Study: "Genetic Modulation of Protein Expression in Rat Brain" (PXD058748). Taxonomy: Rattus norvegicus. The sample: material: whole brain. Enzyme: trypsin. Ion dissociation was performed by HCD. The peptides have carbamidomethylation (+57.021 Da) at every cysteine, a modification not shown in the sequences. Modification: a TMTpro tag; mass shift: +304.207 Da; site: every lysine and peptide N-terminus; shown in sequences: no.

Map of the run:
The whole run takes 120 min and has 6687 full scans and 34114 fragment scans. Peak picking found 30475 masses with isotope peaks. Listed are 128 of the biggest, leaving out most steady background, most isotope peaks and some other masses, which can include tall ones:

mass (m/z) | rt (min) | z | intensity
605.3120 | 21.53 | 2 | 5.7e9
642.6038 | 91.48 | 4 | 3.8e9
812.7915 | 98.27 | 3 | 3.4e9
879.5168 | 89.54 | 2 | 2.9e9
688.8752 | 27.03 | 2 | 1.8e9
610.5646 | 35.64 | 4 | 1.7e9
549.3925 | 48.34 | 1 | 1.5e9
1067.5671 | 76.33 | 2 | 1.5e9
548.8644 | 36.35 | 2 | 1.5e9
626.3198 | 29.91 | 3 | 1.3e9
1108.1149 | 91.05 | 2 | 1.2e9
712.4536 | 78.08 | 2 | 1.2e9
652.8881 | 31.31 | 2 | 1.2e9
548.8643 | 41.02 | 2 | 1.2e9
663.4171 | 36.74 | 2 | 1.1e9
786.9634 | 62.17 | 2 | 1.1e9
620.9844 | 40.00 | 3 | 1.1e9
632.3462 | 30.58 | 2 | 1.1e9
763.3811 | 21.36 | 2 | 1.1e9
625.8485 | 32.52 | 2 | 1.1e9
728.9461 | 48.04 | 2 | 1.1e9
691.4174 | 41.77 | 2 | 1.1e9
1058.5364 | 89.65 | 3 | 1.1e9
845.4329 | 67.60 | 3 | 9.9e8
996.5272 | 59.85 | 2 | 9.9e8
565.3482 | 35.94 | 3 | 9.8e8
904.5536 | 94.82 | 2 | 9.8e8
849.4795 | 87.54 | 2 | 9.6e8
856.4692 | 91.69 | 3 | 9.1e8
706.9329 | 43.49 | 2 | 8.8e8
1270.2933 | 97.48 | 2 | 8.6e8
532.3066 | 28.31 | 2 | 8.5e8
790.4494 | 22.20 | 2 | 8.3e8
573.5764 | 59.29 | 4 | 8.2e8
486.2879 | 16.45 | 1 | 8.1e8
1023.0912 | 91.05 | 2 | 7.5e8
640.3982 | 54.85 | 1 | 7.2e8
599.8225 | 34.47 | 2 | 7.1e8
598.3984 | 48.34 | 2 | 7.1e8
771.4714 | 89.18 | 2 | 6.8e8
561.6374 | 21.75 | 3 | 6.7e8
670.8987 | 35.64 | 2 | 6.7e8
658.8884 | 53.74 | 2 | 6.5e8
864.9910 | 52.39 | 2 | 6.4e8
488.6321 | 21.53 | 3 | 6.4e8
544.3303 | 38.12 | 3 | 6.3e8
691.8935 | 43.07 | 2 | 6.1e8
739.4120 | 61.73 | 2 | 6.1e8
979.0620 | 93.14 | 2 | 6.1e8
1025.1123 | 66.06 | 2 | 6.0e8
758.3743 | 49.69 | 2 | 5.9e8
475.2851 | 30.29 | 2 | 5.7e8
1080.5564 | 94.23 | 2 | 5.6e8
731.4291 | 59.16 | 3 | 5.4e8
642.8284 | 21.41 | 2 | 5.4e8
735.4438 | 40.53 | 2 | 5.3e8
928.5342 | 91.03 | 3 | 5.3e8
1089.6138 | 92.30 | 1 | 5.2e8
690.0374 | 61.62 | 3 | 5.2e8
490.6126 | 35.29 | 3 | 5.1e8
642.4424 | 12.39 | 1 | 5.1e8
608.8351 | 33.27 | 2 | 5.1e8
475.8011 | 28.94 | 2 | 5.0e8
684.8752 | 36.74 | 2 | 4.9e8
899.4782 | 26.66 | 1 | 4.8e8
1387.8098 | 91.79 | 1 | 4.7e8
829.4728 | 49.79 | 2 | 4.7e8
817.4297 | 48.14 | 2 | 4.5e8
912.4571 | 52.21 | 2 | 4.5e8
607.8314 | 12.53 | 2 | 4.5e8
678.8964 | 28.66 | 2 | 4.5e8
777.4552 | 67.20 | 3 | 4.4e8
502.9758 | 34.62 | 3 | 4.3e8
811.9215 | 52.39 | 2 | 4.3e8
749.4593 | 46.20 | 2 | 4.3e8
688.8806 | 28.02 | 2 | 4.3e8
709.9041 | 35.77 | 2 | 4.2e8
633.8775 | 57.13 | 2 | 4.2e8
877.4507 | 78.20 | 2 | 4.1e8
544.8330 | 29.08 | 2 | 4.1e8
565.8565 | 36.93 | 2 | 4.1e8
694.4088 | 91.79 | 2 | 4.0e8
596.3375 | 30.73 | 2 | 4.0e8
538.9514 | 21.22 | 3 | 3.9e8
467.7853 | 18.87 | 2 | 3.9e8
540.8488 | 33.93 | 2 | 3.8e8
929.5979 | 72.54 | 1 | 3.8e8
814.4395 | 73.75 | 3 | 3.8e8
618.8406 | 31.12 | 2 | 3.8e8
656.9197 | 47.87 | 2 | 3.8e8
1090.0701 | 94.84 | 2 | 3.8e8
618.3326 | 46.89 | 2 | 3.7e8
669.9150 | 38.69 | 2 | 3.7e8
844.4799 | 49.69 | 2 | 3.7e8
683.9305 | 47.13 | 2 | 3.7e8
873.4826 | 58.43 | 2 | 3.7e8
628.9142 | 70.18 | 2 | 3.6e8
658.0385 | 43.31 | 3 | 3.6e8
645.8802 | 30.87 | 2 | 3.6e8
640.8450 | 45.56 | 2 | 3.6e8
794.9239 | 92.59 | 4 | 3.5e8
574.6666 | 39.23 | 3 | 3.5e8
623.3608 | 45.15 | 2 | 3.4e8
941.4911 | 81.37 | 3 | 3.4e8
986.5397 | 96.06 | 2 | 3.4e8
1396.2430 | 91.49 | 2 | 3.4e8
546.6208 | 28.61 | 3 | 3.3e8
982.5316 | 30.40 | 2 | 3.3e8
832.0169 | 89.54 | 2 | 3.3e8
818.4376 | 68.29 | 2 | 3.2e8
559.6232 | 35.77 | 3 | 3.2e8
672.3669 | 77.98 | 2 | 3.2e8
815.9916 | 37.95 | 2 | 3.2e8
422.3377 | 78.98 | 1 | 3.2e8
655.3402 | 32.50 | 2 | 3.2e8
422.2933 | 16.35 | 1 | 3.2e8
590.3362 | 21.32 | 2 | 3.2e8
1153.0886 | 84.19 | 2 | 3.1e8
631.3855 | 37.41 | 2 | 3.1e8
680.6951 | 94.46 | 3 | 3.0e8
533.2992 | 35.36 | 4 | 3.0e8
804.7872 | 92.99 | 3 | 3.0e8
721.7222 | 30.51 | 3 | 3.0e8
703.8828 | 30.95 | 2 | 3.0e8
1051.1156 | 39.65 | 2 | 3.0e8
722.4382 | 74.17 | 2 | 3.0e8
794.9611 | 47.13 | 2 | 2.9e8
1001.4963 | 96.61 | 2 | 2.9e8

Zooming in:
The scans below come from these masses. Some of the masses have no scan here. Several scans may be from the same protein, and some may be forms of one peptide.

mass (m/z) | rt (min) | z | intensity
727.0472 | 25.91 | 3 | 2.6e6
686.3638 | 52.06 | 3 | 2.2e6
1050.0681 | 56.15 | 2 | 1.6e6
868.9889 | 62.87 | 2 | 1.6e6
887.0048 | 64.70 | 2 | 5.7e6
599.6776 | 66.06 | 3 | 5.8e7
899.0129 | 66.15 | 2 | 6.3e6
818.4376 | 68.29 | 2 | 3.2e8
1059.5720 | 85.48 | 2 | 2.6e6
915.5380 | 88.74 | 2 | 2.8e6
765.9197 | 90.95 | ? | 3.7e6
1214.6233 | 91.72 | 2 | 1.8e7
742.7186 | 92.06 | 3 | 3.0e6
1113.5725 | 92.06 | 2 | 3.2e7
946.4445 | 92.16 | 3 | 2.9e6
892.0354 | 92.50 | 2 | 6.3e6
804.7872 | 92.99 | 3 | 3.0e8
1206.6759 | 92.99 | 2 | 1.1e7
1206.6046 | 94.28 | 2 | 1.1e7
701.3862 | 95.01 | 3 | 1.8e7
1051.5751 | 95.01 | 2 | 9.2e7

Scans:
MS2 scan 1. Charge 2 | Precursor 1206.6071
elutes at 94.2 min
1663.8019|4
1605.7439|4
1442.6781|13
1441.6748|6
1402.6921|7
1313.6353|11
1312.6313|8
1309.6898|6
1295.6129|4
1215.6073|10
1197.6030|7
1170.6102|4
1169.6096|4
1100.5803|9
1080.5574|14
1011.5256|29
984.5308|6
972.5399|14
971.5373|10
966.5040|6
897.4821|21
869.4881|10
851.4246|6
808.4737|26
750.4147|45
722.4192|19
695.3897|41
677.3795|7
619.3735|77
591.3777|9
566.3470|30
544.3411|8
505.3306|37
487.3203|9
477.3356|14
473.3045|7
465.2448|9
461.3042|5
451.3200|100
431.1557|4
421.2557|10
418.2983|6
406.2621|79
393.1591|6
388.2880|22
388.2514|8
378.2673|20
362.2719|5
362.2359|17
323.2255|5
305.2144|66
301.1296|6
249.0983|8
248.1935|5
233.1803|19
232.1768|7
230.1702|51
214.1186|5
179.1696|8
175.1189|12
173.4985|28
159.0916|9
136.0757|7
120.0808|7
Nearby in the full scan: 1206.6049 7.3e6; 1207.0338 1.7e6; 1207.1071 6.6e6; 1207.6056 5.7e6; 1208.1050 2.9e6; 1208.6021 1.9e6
Sequence: TVNMFNWDEYIEDK
Probability correct: 99%
Explained peaks:
- imm F, 120.0808
- imm Y, 136.0757
- imm W, 159.0916
- int. VN, 214.1186
- int. NW, 301.1296
- intact tag, 305.2144
- a1, 378.2673
- int. NMF, 393.1591
- b1, 406.2621
- int. WDE, 431.1557
- y1, 451.3200
- a2, 477.3356
- b2-H2O, 487.3203
- b2, 505.3306
- y2, 566.3470
- a3, 591.3777
- b3, 619.3735
- y3-H2O, 677.3795
- y3, 695.3897
- a4, 722.4192
- b4, 750.4147
- y4, 808.4737
- a5, 869.4881
- b5, 897.4821
- y5, 971.5373
- b6, 1011.5256
- y6, 1100.5803
- a7, 1169.6096
- a7 isotope, 1170.6102
- b7, 1197.6030
- y7, 1215.6073
- b8-NH3, 1295.6129
- b8, 1312.6313
- b8 isotope, 1313.6353
- b9, 1441.6748

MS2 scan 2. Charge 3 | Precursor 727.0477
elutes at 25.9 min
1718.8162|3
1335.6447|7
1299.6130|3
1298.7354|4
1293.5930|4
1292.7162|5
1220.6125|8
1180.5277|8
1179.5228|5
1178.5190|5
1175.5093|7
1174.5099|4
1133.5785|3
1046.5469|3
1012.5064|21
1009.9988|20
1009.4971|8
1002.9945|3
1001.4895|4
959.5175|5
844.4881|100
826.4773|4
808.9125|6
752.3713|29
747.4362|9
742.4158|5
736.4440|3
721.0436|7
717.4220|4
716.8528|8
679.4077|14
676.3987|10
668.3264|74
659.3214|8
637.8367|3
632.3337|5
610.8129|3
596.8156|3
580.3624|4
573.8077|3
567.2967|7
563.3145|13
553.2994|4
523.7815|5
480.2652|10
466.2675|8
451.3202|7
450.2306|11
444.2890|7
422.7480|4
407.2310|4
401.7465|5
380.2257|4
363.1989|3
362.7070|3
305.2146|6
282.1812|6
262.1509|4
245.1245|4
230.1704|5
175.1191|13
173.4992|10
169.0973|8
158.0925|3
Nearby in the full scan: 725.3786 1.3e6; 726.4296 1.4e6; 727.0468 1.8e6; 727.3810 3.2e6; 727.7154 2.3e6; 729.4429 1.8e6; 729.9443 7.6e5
Sequence: RPSNAESSSDPAILSTSR
Probability correct: 99%
Explained peaks:
- y1-NH3, 158.0925
- int. PA, 169.0973
- y1, 175.1191
- y2-NH3, 245.1245
- y2, 262.1509
- int. PAI, 282.1812
- intact tag, 305.2146
- y3, 363.1989
- b4^2, 380.2257
- b5-NH3^2, 407.2310
- y8^2, 422.7480
- y4, 450.2306
- b6^2, 480.2652
- b7^2, 523.7815
- y5, 563.3145
- b8^2, 567.2967
- b9^2, 610.8129
- b10-H2O^2, 659.3214
- b10^2, 668.3264
- y6, 676.3987
- b11^2, 716.8528
- precursor-H2O^3, 721.0436
- b4-NH3, 742.4158
- y7, 747.4362
- b12^2, 752.3713
- b13^2, 808.9125
- y8-H2O, 826.4773
- y8, 844.4881
- b6, 959.5175
- b7, 1046.5469
- b8, 1133.5785
- b9, 1220.6125
- b10, 1335.6447
- y17, 1718.8162

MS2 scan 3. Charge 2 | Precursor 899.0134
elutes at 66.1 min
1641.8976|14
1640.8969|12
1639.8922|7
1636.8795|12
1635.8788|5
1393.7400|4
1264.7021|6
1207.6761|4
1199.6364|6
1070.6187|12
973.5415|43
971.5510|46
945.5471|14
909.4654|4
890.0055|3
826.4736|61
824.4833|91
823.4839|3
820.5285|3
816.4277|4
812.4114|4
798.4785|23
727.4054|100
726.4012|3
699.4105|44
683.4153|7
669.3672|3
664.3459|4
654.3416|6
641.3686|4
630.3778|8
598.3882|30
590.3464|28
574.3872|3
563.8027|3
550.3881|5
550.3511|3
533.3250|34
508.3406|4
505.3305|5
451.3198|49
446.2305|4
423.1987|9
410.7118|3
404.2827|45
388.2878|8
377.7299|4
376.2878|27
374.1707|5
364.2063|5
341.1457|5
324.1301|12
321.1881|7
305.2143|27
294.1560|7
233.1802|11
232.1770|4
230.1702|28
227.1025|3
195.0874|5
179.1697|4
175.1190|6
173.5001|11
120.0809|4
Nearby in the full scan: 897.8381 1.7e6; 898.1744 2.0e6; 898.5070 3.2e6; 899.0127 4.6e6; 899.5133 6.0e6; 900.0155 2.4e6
Sequence: VEGHVFPEFK
Probability correct: 99%
Explained peaks:
- imm F, 120.0809
- int. GH, 195.0874
- int. PE, 227.1025
- int. GHV, 294.1560
- intact tag, 305.2143
- int. EGH, 324.1301
- int. FPE, 374.1707
- a1, 376.2878
- b1, 404.2827
- int. EGHV, 423.1987
- y1, 451.3198
- a2, 505.3305
- b2, 533.3250
- b3, 590.3464
- y2, 598.3882
- a4, 699.4105
- b4, 727.4054
- a5, 798.4785
- y4, 824.4833
- b5, 826.4736
- precursor-H2O^2, 890.0055
- a6, 945.5471
- y5, 971.5510
- b6, 973.5415
- y6, 1070.6187
- b8, 1199.6364
- y7, 1207.6761
- y8, 1264.7021
- y9, 1393.7400

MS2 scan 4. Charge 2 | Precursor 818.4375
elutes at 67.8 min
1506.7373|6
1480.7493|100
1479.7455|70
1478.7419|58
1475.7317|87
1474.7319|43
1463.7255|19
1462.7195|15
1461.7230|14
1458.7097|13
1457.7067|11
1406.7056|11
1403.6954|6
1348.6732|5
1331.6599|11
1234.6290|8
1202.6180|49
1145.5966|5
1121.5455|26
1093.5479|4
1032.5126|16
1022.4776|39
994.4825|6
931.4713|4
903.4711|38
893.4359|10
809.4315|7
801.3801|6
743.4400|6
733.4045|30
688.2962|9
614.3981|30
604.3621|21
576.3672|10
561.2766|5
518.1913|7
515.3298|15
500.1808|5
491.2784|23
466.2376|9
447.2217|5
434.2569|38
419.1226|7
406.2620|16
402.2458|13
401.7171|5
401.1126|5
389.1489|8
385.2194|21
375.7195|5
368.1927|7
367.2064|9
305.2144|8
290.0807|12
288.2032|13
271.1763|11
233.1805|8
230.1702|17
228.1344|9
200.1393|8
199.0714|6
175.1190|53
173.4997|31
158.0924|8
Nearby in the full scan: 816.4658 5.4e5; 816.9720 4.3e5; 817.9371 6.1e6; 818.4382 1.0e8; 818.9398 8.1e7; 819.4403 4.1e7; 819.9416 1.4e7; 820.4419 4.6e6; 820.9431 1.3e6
Sequence: EGIECEVINLR
Probability correct: 99%
Explained peaks:
- y1-NH3, 158.0924
- y1, 175.1190
- int. IN-CO, 200.1393
- int. IN, 228.1344
- y2-NH3, 271.1763
- y2, 288.2032
- int. EC, 290.0807
- intact tag, 305.2144
- y3-NH3, 385.2194
- int. CEV, 389.1489
- int. ECE-H2O, 401.1126
- y3, 402.2458
- a1, 406.2620
- int. ECE, 419.1226
- b1, 434.2569
- b2, 491.2784
- y4, 515.3298
- int. ECEV, 518.1913
- a3, 576.3672
- b3, 604.3621
- y5, 614.3981
- b4, 733.4045
- y6, 743.4400
- precursor-H2O^2, 809.4315
- b5, 893.4359
- y7, 903.4711
- a6, 994.4825
- b6, 1022.4776
- y8, 1032.5126
- a7, 1093.5479
- b7, 1121.5455
- y9, 1145.5966
- y10, 1202.6180
- b8, 1234.6290
- b9, 1348.6732

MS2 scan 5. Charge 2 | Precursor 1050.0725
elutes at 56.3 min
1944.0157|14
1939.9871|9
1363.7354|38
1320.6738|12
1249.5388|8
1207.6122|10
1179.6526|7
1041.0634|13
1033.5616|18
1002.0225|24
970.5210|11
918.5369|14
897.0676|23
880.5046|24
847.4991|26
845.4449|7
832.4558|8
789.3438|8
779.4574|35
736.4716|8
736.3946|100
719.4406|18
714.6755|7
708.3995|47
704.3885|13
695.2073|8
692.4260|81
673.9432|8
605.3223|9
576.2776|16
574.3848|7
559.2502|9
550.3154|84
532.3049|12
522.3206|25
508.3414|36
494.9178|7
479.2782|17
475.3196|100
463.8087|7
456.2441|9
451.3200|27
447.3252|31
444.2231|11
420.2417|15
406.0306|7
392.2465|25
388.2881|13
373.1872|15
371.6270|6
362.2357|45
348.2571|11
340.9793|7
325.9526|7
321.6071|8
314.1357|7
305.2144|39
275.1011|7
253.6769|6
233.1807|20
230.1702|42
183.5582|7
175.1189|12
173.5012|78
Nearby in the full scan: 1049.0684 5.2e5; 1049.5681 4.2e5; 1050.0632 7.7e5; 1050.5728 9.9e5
Sequence: SSAWPSEGLTSPSGK
Probability correct: 90%
Explained peaks:
- intact tag, 305.2144
- int. PSE, 314.1357
- b1, 392.2465
- y1, 451.3200
- b2, 479.2782
- y2, 508.3414
- a3, 522.3206
- b3-H2O, 532.3049
- b3, 550.3154
- y4, 692.4260
- a4, 708.3995
- b4, 736.3946
- y5, 779.4574
- y14-H2O^2, 845.4449
- y6, 880.5046
- precursor-H2O^2, 1041.0634
- y9, 1179.6526
- b10, 1320.6738
- y11, 1363.7354

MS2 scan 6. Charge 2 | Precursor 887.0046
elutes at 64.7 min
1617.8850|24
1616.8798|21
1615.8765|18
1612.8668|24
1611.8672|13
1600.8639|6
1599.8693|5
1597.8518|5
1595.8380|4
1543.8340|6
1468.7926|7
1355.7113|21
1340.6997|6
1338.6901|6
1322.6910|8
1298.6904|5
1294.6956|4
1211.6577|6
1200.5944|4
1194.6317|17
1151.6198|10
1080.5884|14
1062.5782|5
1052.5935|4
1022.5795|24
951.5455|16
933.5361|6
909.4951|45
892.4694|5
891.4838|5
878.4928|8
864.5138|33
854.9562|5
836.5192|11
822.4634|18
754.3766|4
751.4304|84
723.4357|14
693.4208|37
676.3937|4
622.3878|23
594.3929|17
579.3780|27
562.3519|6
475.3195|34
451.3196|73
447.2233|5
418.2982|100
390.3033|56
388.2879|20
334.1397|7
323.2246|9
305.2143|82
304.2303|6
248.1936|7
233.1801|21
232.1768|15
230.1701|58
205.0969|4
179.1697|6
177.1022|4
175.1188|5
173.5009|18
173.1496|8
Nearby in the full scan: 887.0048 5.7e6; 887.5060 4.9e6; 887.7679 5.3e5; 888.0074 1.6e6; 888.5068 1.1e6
Sequence: IGFEISENQK
Probability correct: 99%
Explained peaks:
- int. GF-CO, 177.1022
- int. GF, 205.0969
- intact tag, 305.2143
- int. GFE, 334.1397
- a1, 390.3033
- b1, 418.2982
- int. GFEI, 447.2233
- y1, 451.3196
- b2, 475.3195
- y2-NH3, 562.3519
- y2, 579.3780
- a3, 594.3929
- b3, 622.3878
- y3-NH3, 676.3937
- y3, 693.4208
- a4, 723.4357
- b4, 751.4304
- y4, 822.4634
- a5, 836.5192
- b5, 864.5138
- precursor-NH3^2, 878.4928
- y5-H2O, 891.4838
- y5-NH3, 892.4694
- y5, 909.4951
- b6-H2O, 933.5361
- b6, 951.5455
- y6, 1022.5795
- a7, 1052.5935
- b7-H2O, 1062.5782
- b7, 1080.5884
- y7, 1151.6198
- b8, 1194.6317
- a9, 1294.6956
- y8, 1298.6904
- b9, 1322.6910
- y9-NH3, 1338.6901
- y9, 1355.7113

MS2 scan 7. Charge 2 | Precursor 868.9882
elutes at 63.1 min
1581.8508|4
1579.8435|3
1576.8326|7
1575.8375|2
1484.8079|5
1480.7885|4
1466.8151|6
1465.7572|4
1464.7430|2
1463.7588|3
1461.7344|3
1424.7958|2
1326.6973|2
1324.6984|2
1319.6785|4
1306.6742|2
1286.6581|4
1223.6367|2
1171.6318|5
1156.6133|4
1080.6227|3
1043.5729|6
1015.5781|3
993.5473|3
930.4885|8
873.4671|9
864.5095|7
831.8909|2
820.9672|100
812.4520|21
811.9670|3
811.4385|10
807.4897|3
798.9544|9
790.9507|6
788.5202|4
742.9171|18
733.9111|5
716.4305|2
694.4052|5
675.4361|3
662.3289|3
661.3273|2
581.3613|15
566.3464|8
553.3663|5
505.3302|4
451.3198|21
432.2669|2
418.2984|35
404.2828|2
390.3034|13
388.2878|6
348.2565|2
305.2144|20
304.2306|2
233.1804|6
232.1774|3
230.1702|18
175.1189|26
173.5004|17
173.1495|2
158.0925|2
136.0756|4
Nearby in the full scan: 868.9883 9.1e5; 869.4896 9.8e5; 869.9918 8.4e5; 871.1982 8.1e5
Sequence: LYYEGLQDK
Probability correct: 99%
Explained peaks:
- imm Y, 136.0756
- intact tag, 305.2144
- a1, 390.3034
- b1, 418.2984
- y1, 451.3198
- a2, 553.3663
- y2, 566.3464
- b2, 581.3613
- y3, 694.4052
- a3, 716.4305
- y4, 807.4897
- y5, 864.5095
- b4, 873.4671
- b5, 930.4885
- y6, 993.5473
- a6, 1015.5781
- b6, 1043.5729
- y7, 1156.6133
- b7, 1171.6318
- b8, 1286.6581
- y8, 1319.6785

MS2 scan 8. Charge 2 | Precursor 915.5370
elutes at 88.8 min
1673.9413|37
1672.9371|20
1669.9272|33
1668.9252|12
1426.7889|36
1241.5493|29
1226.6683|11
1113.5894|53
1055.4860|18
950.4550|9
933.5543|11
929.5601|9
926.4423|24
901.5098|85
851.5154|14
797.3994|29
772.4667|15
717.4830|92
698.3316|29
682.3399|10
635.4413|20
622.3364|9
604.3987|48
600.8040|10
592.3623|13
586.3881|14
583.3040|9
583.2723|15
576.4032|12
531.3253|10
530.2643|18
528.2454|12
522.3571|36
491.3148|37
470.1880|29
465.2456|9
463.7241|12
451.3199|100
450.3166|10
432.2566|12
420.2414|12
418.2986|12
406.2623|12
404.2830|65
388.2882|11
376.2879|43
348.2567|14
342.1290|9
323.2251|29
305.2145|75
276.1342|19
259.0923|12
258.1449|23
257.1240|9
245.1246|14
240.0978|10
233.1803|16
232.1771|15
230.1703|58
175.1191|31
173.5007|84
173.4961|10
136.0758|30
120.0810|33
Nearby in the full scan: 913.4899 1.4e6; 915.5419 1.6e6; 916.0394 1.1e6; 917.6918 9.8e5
Sequence: VSLLPDEQIVGISR
Probability correct: 99%
Explained peaks:
- y1, 175.1191
- y2-NH3, 245.1246
- int. GIS, 258.1449
- intact tag, 305.2145
- int. PDE, 342.1290
- a1, 376.2879
- b1, 404.2830
- y4, 432.2566
- int. PDEQ, 470.1880
- b2, 491.3148
- y5, 531.3253
- a3, 576.4032
- int. PDEQI, 583.2723
- b3-H2O, 586.3881
- b3, 604.3987
- int. PDEQIV, 682.3399
- b4, 717.4830
- y7, 772.4667
- y8, 901.5098
- b6, 929.5601
- y10, 1113.5894
- y11, 1226.6683
- y13, 1426.7889

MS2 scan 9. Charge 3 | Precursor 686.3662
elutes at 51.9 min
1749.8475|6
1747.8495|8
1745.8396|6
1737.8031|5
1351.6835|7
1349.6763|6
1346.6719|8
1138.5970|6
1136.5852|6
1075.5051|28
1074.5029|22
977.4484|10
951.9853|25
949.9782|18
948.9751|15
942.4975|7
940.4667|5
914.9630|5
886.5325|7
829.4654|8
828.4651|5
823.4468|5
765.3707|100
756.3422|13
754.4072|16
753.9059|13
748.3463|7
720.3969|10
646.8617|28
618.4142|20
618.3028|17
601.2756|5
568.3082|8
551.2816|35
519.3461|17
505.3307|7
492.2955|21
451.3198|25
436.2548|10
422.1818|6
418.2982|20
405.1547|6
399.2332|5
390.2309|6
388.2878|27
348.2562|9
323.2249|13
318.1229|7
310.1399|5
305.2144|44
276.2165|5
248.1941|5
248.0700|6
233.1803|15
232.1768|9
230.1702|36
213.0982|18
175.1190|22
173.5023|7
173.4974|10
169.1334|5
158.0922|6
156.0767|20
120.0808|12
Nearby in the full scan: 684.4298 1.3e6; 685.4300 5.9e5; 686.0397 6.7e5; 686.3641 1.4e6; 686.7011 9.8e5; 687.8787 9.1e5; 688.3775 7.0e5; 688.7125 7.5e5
Sequence: MDKPPDFPVSCR
Probability correct: 99%
Explained peaks:
- imm F, 120.0808
- y1-NH3, 158.0922
- y1, 175.1190
- intact tag, 305.2144
- int. PPD, 310.1399
- y2-NH3, 318.1229
- y3-NH3, 405.1547
- y3, 422.1818
- b1, 436.2548
- b3^2, 492.2955
- b2, 551.2816
- y5-NH3, 601.2756
- y5, 618.3028
- b6^2, 646.8617
- b7^2, 720.3969
- y6-NH3, 748.3463
- y10^2, 753.9059
- y10^2 isotope, 754.4072
- y6, 765.3707
- y8, 977.4484
- y9, 1074.5029
- y9 isotope, 1075.5051

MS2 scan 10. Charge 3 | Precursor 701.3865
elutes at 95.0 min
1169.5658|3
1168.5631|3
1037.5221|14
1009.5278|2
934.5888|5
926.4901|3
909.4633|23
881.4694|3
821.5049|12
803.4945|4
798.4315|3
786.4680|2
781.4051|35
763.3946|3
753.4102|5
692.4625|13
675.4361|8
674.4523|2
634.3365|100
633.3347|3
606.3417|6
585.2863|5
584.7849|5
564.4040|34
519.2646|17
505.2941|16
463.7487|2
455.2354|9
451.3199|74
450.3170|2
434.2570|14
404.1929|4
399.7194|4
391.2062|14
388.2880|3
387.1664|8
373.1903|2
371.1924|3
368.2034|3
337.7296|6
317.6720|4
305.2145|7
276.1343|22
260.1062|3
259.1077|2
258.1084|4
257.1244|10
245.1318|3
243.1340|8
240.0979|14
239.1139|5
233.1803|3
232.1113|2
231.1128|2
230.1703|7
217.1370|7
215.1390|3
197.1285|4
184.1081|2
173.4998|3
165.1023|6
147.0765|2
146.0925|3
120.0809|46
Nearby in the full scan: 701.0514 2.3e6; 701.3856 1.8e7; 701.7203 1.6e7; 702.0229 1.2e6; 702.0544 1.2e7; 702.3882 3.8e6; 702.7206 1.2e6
Sequence: EAEFQQMLEQLK
Probability correct: 99%
Explained peaks:
- imm F, 120.0809
- int. LE-CO, 215.1390
- int. ML-CO, 217.1370
- int. QM-CO, 232.1113
- int. EQ-H2O, 240.0979
- int. LE, 243.1340
- int. ML, 245.1318
- int. QQ, 257.1244
- int. EQ, 258.1084
- int. QM, 260.1062
- int. FQ, 276.1343
- intact tag, 305.2145
- int. LEQ, 371.1924
- int. QML, 373.1903
- int. FQQ, 404.1929
- b1, 434.2570
- y1, 451.3199
- b2, 505.2941
- y2, 564.4040
- a3, 606.3417
- b3, 634.3365
- y3-H2O, 674.4523
- y3-NH3, 675.4361
- y3, 692.4625
- a4, 753.4102
- b4-H2O, 763.3946
- b4, 781.4051
- y4-H2O, 803.4945
- y4, 821.5049
- a5, 881.4694
- b5, 909.4633
- y5, 934.5888
- a6, 1009.5278
- b6, 1037.5221
- b7, 1168.5631
- b7 isotope, 1169.5658

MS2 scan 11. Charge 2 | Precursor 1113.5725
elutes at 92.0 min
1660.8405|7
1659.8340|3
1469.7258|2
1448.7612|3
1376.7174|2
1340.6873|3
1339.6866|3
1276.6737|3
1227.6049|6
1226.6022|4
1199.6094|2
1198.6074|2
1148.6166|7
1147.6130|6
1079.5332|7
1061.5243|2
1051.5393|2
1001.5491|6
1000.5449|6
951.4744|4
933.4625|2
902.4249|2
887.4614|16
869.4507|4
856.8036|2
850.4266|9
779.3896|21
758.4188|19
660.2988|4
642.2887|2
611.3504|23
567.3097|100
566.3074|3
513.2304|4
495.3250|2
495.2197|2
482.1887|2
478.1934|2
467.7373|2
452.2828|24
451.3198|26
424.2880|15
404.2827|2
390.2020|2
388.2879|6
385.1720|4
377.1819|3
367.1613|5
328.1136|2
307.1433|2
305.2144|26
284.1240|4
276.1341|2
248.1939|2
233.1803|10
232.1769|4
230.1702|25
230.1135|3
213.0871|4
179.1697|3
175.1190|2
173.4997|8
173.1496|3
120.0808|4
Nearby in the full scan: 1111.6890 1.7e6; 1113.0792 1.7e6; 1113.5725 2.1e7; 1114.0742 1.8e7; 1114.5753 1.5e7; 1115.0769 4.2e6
Sequence: FDPDATQFIEFCK
Probability correct: 99%
Explained peaks:
- imm F, 120.0808
- int. DP, 213.0871
- int. TQ, 230.1135
- int. QF, 276.1341
- int. PDA, 284.1240
- intact tag, 305.2144
- int. DPD, 328.1136
- int. TQF, 377.1819
- int. PDAT, 385.1720
- int. FIE, 390.2020
- a1, 424.2880
- y1, 451.3198
- b1, 452.2828
- int. PDATQ, 513.2304
- b2, 567.3097
- y2, 611.3504
- int. PDATQF, 660.2988
- y3, 758.4188
- b4, 779.3896
- b5, 850.4266
- y4-H2O, 869.4507
- y4, 887.4614
- b6-H2O, 933.4625
- b6, 951.4744
- y5, 1000.5449
- y5 isotope, 1001.5491
- a7, 1051.5393
- b7-H2O, 1061.5243
- b7, 1079.5332
- y6, 1147.6130
- y6 isotope, 1148.6166
- a8, 1198.6074
- a8 isotope, 1199.6094
- b8, 1226.6022
- b8 isotope, 1227.6049
- b9, 1339.6866
- b9 isotope, 1340.6873
- y8, 1376.7174
- y11, 1659.8340

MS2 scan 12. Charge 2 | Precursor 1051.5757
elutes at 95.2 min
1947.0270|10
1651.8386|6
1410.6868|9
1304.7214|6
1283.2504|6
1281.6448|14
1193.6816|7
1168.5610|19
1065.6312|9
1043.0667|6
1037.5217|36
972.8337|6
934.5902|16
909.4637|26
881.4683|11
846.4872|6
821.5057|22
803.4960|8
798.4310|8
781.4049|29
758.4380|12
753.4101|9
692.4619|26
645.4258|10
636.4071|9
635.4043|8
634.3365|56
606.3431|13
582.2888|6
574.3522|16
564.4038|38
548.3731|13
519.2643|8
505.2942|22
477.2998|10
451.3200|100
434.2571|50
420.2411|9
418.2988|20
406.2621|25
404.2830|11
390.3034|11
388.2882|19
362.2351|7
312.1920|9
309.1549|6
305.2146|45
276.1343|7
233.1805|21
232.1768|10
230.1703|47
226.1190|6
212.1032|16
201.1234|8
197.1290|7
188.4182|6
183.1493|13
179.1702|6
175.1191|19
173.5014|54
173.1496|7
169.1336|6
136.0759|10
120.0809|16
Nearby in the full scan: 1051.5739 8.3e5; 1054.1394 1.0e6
Same neutral mass as scan 10, in a different charge state and at about the same time. Recurring here: scan 10's b5, b6, b7, y1, y2, y3, y4 and y5.
Sequence: EAEFQQMLEQLK
Probability correct: 99%
Explained peaks:
- imm F, 120.0809
- int. FQ, 276.1343
- intact tag, 305.2146
- a1, 406.2621
- b1, 434.2571
- y1, 451.3200
- a2, 477.2998
- b2, 505.2942
- y2, 564.4038
- a3, 606.3431
- b3, 634.3365
- y3, 692.4619
- a4, 753.4101
- b4, 781.4049
- y4-H2O, 803.4960
- y4, 821.5057
- a5, 881.4683
- b5, 909.4637
- y5, 934.5902
- b6, 1037.5217
- precursor-NH3^2, 1043.0667
- y6, 1065.6312
- b7, 1168.5610
- y7, 1193.6816
- b8, 1281.6448
- y8-NH3, 1304.7214
- b9, 1410.6868
- b11, 1651.8386

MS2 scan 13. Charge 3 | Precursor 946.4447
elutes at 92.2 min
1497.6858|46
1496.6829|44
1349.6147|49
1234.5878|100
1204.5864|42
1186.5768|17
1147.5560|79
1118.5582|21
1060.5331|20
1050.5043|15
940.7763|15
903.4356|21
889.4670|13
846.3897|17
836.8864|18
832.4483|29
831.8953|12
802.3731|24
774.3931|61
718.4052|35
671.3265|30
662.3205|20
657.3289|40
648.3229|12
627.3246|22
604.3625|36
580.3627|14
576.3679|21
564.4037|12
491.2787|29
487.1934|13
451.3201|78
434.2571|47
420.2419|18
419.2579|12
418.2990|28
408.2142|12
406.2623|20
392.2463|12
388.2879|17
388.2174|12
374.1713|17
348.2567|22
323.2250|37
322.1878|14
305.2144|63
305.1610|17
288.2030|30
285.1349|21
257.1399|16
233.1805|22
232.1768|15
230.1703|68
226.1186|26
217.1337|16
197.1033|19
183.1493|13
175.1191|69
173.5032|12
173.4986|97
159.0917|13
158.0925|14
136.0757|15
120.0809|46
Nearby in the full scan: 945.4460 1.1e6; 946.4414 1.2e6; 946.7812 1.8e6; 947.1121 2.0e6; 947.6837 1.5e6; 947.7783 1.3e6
Sequence: EGLNGGGGGGGSHFDSPFEFGFTFR
Probability correct: 99%
Explained peaks:
- imm F, 120.0809
- y1-NH3, 158.0925
- y1, 175.1191
- int. HF-CO, 257.1399
- int. HF, 285.1349
- y2-NH3, 305.1610
- intact tag, 305.2144
- y2, 322.1878
- int. PFE, 374.1713
- a1, 406.2623
- b1, 434.2571
- int. SHFD, 487.1934
- b2, 491.2787
- a3, 576.3679
- b3, 604.3625
- y5, 627.3246
- b13-H2O^2, 662.3205
- b13^2, 671.3265
- b4, 718.4052
- y6, 774.3931
- b15^2, 802.3731
- b6, 832.4483
- b16-H2O^2, 836.8864
- b7, 889.4670
- y7, 903.4356
- precursor-NH3^3, 940.7763
- y8, 1050.5043
- b10, 1060.5331
- y9, 1147.5560
- b12-H2O, 1186.5768
- b12, 1204.5864
- y10, 1234.5878
- y11, 1349.6147
- y12, 1496.6829
- y12 isotope, 1497.6858

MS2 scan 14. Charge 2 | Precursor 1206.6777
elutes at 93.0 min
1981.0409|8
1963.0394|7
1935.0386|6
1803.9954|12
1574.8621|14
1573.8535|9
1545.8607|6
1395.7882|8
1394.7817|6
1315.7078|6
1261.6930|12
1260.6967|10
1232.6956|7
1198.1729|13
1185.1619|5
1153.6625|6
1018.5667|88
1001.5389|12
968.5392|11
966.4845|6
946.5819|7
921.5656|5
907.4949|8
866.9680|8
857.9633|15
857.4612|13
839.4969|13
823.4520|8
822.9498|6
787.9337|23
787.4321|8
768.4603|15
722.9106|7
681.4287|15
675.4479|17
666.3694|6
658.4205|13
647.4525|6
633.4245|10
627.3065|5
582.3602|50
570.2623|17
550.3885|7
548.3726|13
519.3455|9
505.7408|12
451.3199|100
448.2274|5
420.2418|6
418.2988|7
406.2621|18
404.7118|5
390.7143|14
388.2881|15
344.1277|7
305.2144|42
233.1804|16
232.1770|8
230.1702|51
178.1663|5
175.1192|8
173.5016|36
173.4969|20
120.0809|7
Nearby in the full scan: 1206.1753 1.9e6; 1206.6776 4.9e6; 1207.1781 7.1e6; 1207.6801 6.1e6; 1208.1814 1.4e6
Sequence: TIRPMDIEAIEASVMK
Probability correct: 99%
Explained peaks:
- intact tag, 305.2144
- int. PMD, 344.1277
- b1, 406.2621
- y1, 451.3199
- b2, 519.3455
- y2, 582.3602
- a3, 647.4525
- b3-NH3, 658.4205
- b9^2, 666.3694
- b3, 675.4479
- y3, 681.4287
- b10^2, 722.9106
- y4, 768.4603
- b11^2, 787.4321
- b12^2, 822.9498
- b12^2 isotope, 823.4520
- y5, 839.4969
- b13-H2O^2, 857.4612
- b13-H2O^2 isotope, 857.9633
- b14-NH3^2, 907.4949
- y6, 968.5392
- b6-NH3, 1001.5389
- b6, 1018.5667
- precursor-NH3^2, 1198.1729
- a8, 1232.6956
- b8, 1260.6967
- b8 isotope, 1261.6930
- y10, 1394.7817
- y10 isotope, 1395.7882
- a11, 1545.8607
- b11, 1573.8535
- b11 isotope, 1574.8621

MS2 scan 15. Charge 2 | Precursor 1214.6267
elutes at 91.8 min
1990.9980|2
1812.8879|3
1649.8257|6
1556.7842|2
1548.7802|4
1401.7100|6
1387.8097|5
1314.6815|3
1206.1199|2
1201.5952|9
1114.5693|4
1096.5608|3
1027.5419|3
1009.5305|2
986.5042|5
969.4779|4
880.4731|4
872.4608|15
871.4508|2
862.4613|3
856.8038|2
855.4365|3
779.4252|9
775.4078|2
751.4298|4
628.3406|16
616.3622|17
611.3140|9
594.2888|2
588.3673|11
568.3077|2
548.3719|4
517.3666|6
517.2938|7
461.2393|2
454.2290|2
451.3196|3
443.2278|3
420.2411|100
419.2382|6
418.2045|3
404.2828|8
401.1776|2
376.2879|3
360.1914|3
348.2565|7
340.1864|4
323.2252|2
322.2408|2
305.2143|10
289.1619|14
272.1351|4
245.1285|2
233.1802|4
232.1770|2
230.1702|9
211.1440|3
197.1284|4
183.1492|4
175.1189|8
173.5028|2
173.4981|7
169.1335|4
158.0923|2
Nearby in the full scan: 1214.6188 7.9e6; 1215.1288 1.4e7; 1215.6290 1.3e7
Sequence: DPVYTFSISQNPFPIENR
Probability correct: 99%
Explained peaks:
- y1-NH3, 158.0923
- int. PV-CO, 169.1335
- y1, 175.1189
- int. PI-CO, 183.1492
- int. PV, 197.1284
- int. PI, 211.1440
- int. PF, 245.1285
- y2-NH3, 272.1351
- y2, 289.1619
- intact tag, 305.2143
- int. PIE, 340.1864
- int. PVY, 360.1914
- y3-NH3, 401.1776
- y3, 418.2045
- b1, 420.2411
- int. ISQN, 443.2278
- int. PIEN, 454.2290
- int. PVYT, 461.2393
- b2, 517.2938
- a3, 588.3673
- y5-NH3, 611.3140
- b3, 616.3622
- y5, 628.3406
- a4, 751.4298
- y6, 775.4078
- b4, 779.4252
- y7-NH3, 855.4365
- b5-H2O, 862.4613
- y7, 872.4608
- b5, 880.4731
- y8-NH3, 969.4779
- y8, 986.5042
- b6-H2O, 1009.5305
- b6, 1027.5419
- b7-H2O, 1096.5608
- b7, 1114.5693
- y10, 1201.5952
- precursor-NH3^2, 1206.1199
- b9, 1314.6815
- y12, 1401.7100
- y13, 1548.7802
- b11, 1556.7842
- y14, 1649.8257
- y15, 1812.8879
- y17-H2O, 1990.9980

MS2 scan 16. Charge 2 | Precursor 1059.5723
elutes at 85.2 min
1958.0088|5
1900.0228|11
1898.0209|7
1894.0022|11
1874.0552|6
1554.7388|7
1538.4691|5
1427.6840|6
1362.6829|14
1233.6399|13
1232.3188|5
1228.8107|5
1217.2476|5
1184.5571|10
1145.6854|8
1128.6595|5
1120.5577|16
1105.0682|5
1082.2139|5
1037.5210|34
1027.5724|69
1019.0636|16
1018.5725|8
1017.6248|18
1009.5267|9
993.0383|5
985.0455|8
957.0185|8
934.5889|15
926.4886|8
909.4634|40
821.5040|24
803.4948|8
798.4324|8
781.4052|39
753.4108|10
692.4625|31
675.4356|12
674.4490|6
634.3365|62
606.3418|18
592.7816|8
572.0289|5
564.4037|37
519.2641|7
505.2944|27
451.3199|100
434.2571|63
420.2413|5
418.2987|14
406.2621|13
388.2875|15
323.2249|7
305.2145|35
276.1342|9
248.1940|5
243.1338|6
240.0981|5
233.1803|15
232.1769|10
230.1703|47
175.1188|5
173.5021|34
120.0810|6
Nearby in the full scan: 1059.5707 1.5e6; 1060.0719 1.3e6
Against scan 10, the neutral mass is about 15.99 Da heavier. Shared peaks include that scan's b4, b5, b6, y1, y2, y3, y4 and y5. Moved by the same mass: scan 10's b7 to 1184.5571.
Sequence: EAEFQQM[+15.9949]LEQLK
Probability correct: 99%
Explained peaks:
- imm F, 120.0810
- int. LE, 243.1338
- int. FQ, 276.1342
- intact tag, 305.2145
- a1, 406.2621
- b1, 434.2571
- y1, 451.3199
- b2, 505.2944
- y2, 564.4037
- a3, 606.3418
- b3, 634.3365
- y3-H2O, 674.4490
- y3-NH3, 675.4356
- y3, 692.4625
- a4, 753.4108
- b4, 781.4052
- y4-H2O, 803.4948
- y4, 821.5040
- b5, 909.4634
- y5, 934.5889
- a6, 1009.5267
- y6-CH4SO, 1017.6248
- precursor-CH4SO^2, 1027.5724
- b6, 1037.5210
- b7-CH4SO, 1120.5577
- y7-CH4SO, 1145.6854
- b7, 1184.5571
- b8-CH4SO, 1233.6399
- b9-CH4SO, 1362.6829
- b10, 1554.7388

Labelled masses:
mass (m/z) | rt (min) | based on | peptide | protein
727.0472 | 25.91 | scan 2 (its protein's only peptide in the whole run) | RPSNAESSSDPAILSTSR | Stn1 (rests on one peptide)
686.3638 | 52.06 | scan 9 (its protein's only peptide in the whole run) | MDKPPDFPVSCR | Katnal1 (rests on one peptide)
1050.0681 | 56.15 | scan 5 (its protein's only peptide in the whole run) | SSAWPSEGLTSPSGK | Jcad (rests on one peptide)
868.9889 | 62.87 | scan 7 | LYYEGLQDK | Hgs
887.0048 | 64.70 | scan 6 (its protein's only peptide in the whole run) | IGFEISENQK | Arhgef9 (rests on one peptide)
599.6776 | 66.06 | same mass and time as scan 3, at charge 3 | VEGHVFPEFK | Hgs
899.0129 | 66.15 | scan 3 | VEGHVFPEFK | Hgs
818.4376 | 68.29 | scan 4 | EGIECEVINLR | Pdhb
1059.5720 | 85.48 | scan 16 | EAEFQQM[+15.9949]LEQLK | Scn2a (or a close relative)
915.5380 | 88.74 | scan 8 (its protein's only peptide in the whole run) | VSLLPDEQIVGISR | Syt12 (rests on one peptide)
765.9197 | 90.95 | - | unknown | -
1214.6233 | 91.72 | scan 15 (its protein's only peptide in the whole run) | DPVYTFSISQNPFPIENR | Nploc4 (rests on one peptide)
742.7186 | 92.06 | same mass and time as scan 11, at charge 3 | FDPDATQFIEFCK | Scn2a (or a close relative)
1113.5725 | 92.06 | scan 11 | FDPDATQFIEFCK | Scn2a (or a close relative)
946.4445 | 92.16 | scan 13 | EGLNGGGGGGGSHFDSPFEFGFTFR | Dnajb6
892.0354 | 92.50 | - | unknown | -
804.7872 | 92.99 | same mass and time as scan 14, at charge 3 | TIRPMDIEAIEASVMK | Pdhb
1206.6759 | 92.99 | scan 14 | TIRPMDIEAIEASVMK | Pdhb
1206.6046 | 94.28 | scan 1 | TVNMFNWDEYIEDK | Scn2a
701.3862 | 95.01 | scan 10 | EAEFQQMLEQLK | Scn2a (or a close relative)
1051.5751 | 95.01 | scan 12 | EAEFQQMLEQLK | Scn2a (or a close relative)

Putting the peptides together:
- Scans 1, 10, 11, 12 and 16: 3 peptides of Sodium channel protein type 2 subunit alpha (Scn2a, P04775). These scans cover residues 310-323, 443-454 and 1805-1817 of its 2005 residues. 2 of the peptides could also come from a close relative.
- Scans 3 and 7: 2 peptides of Hepatocyte growth factor-regulated tyrosine kinase substrate (Hgs, Q9JJ50). These scans cover residues 137-146 and 464-472 of its 776 residues.
- Scans 4 and 14: 2 peptides of Pyruvate dehydrogenase E1 component subunit beta, mitochondrial (Pdhb, P49432). These scans cover residues 259-285 of its 359 residues.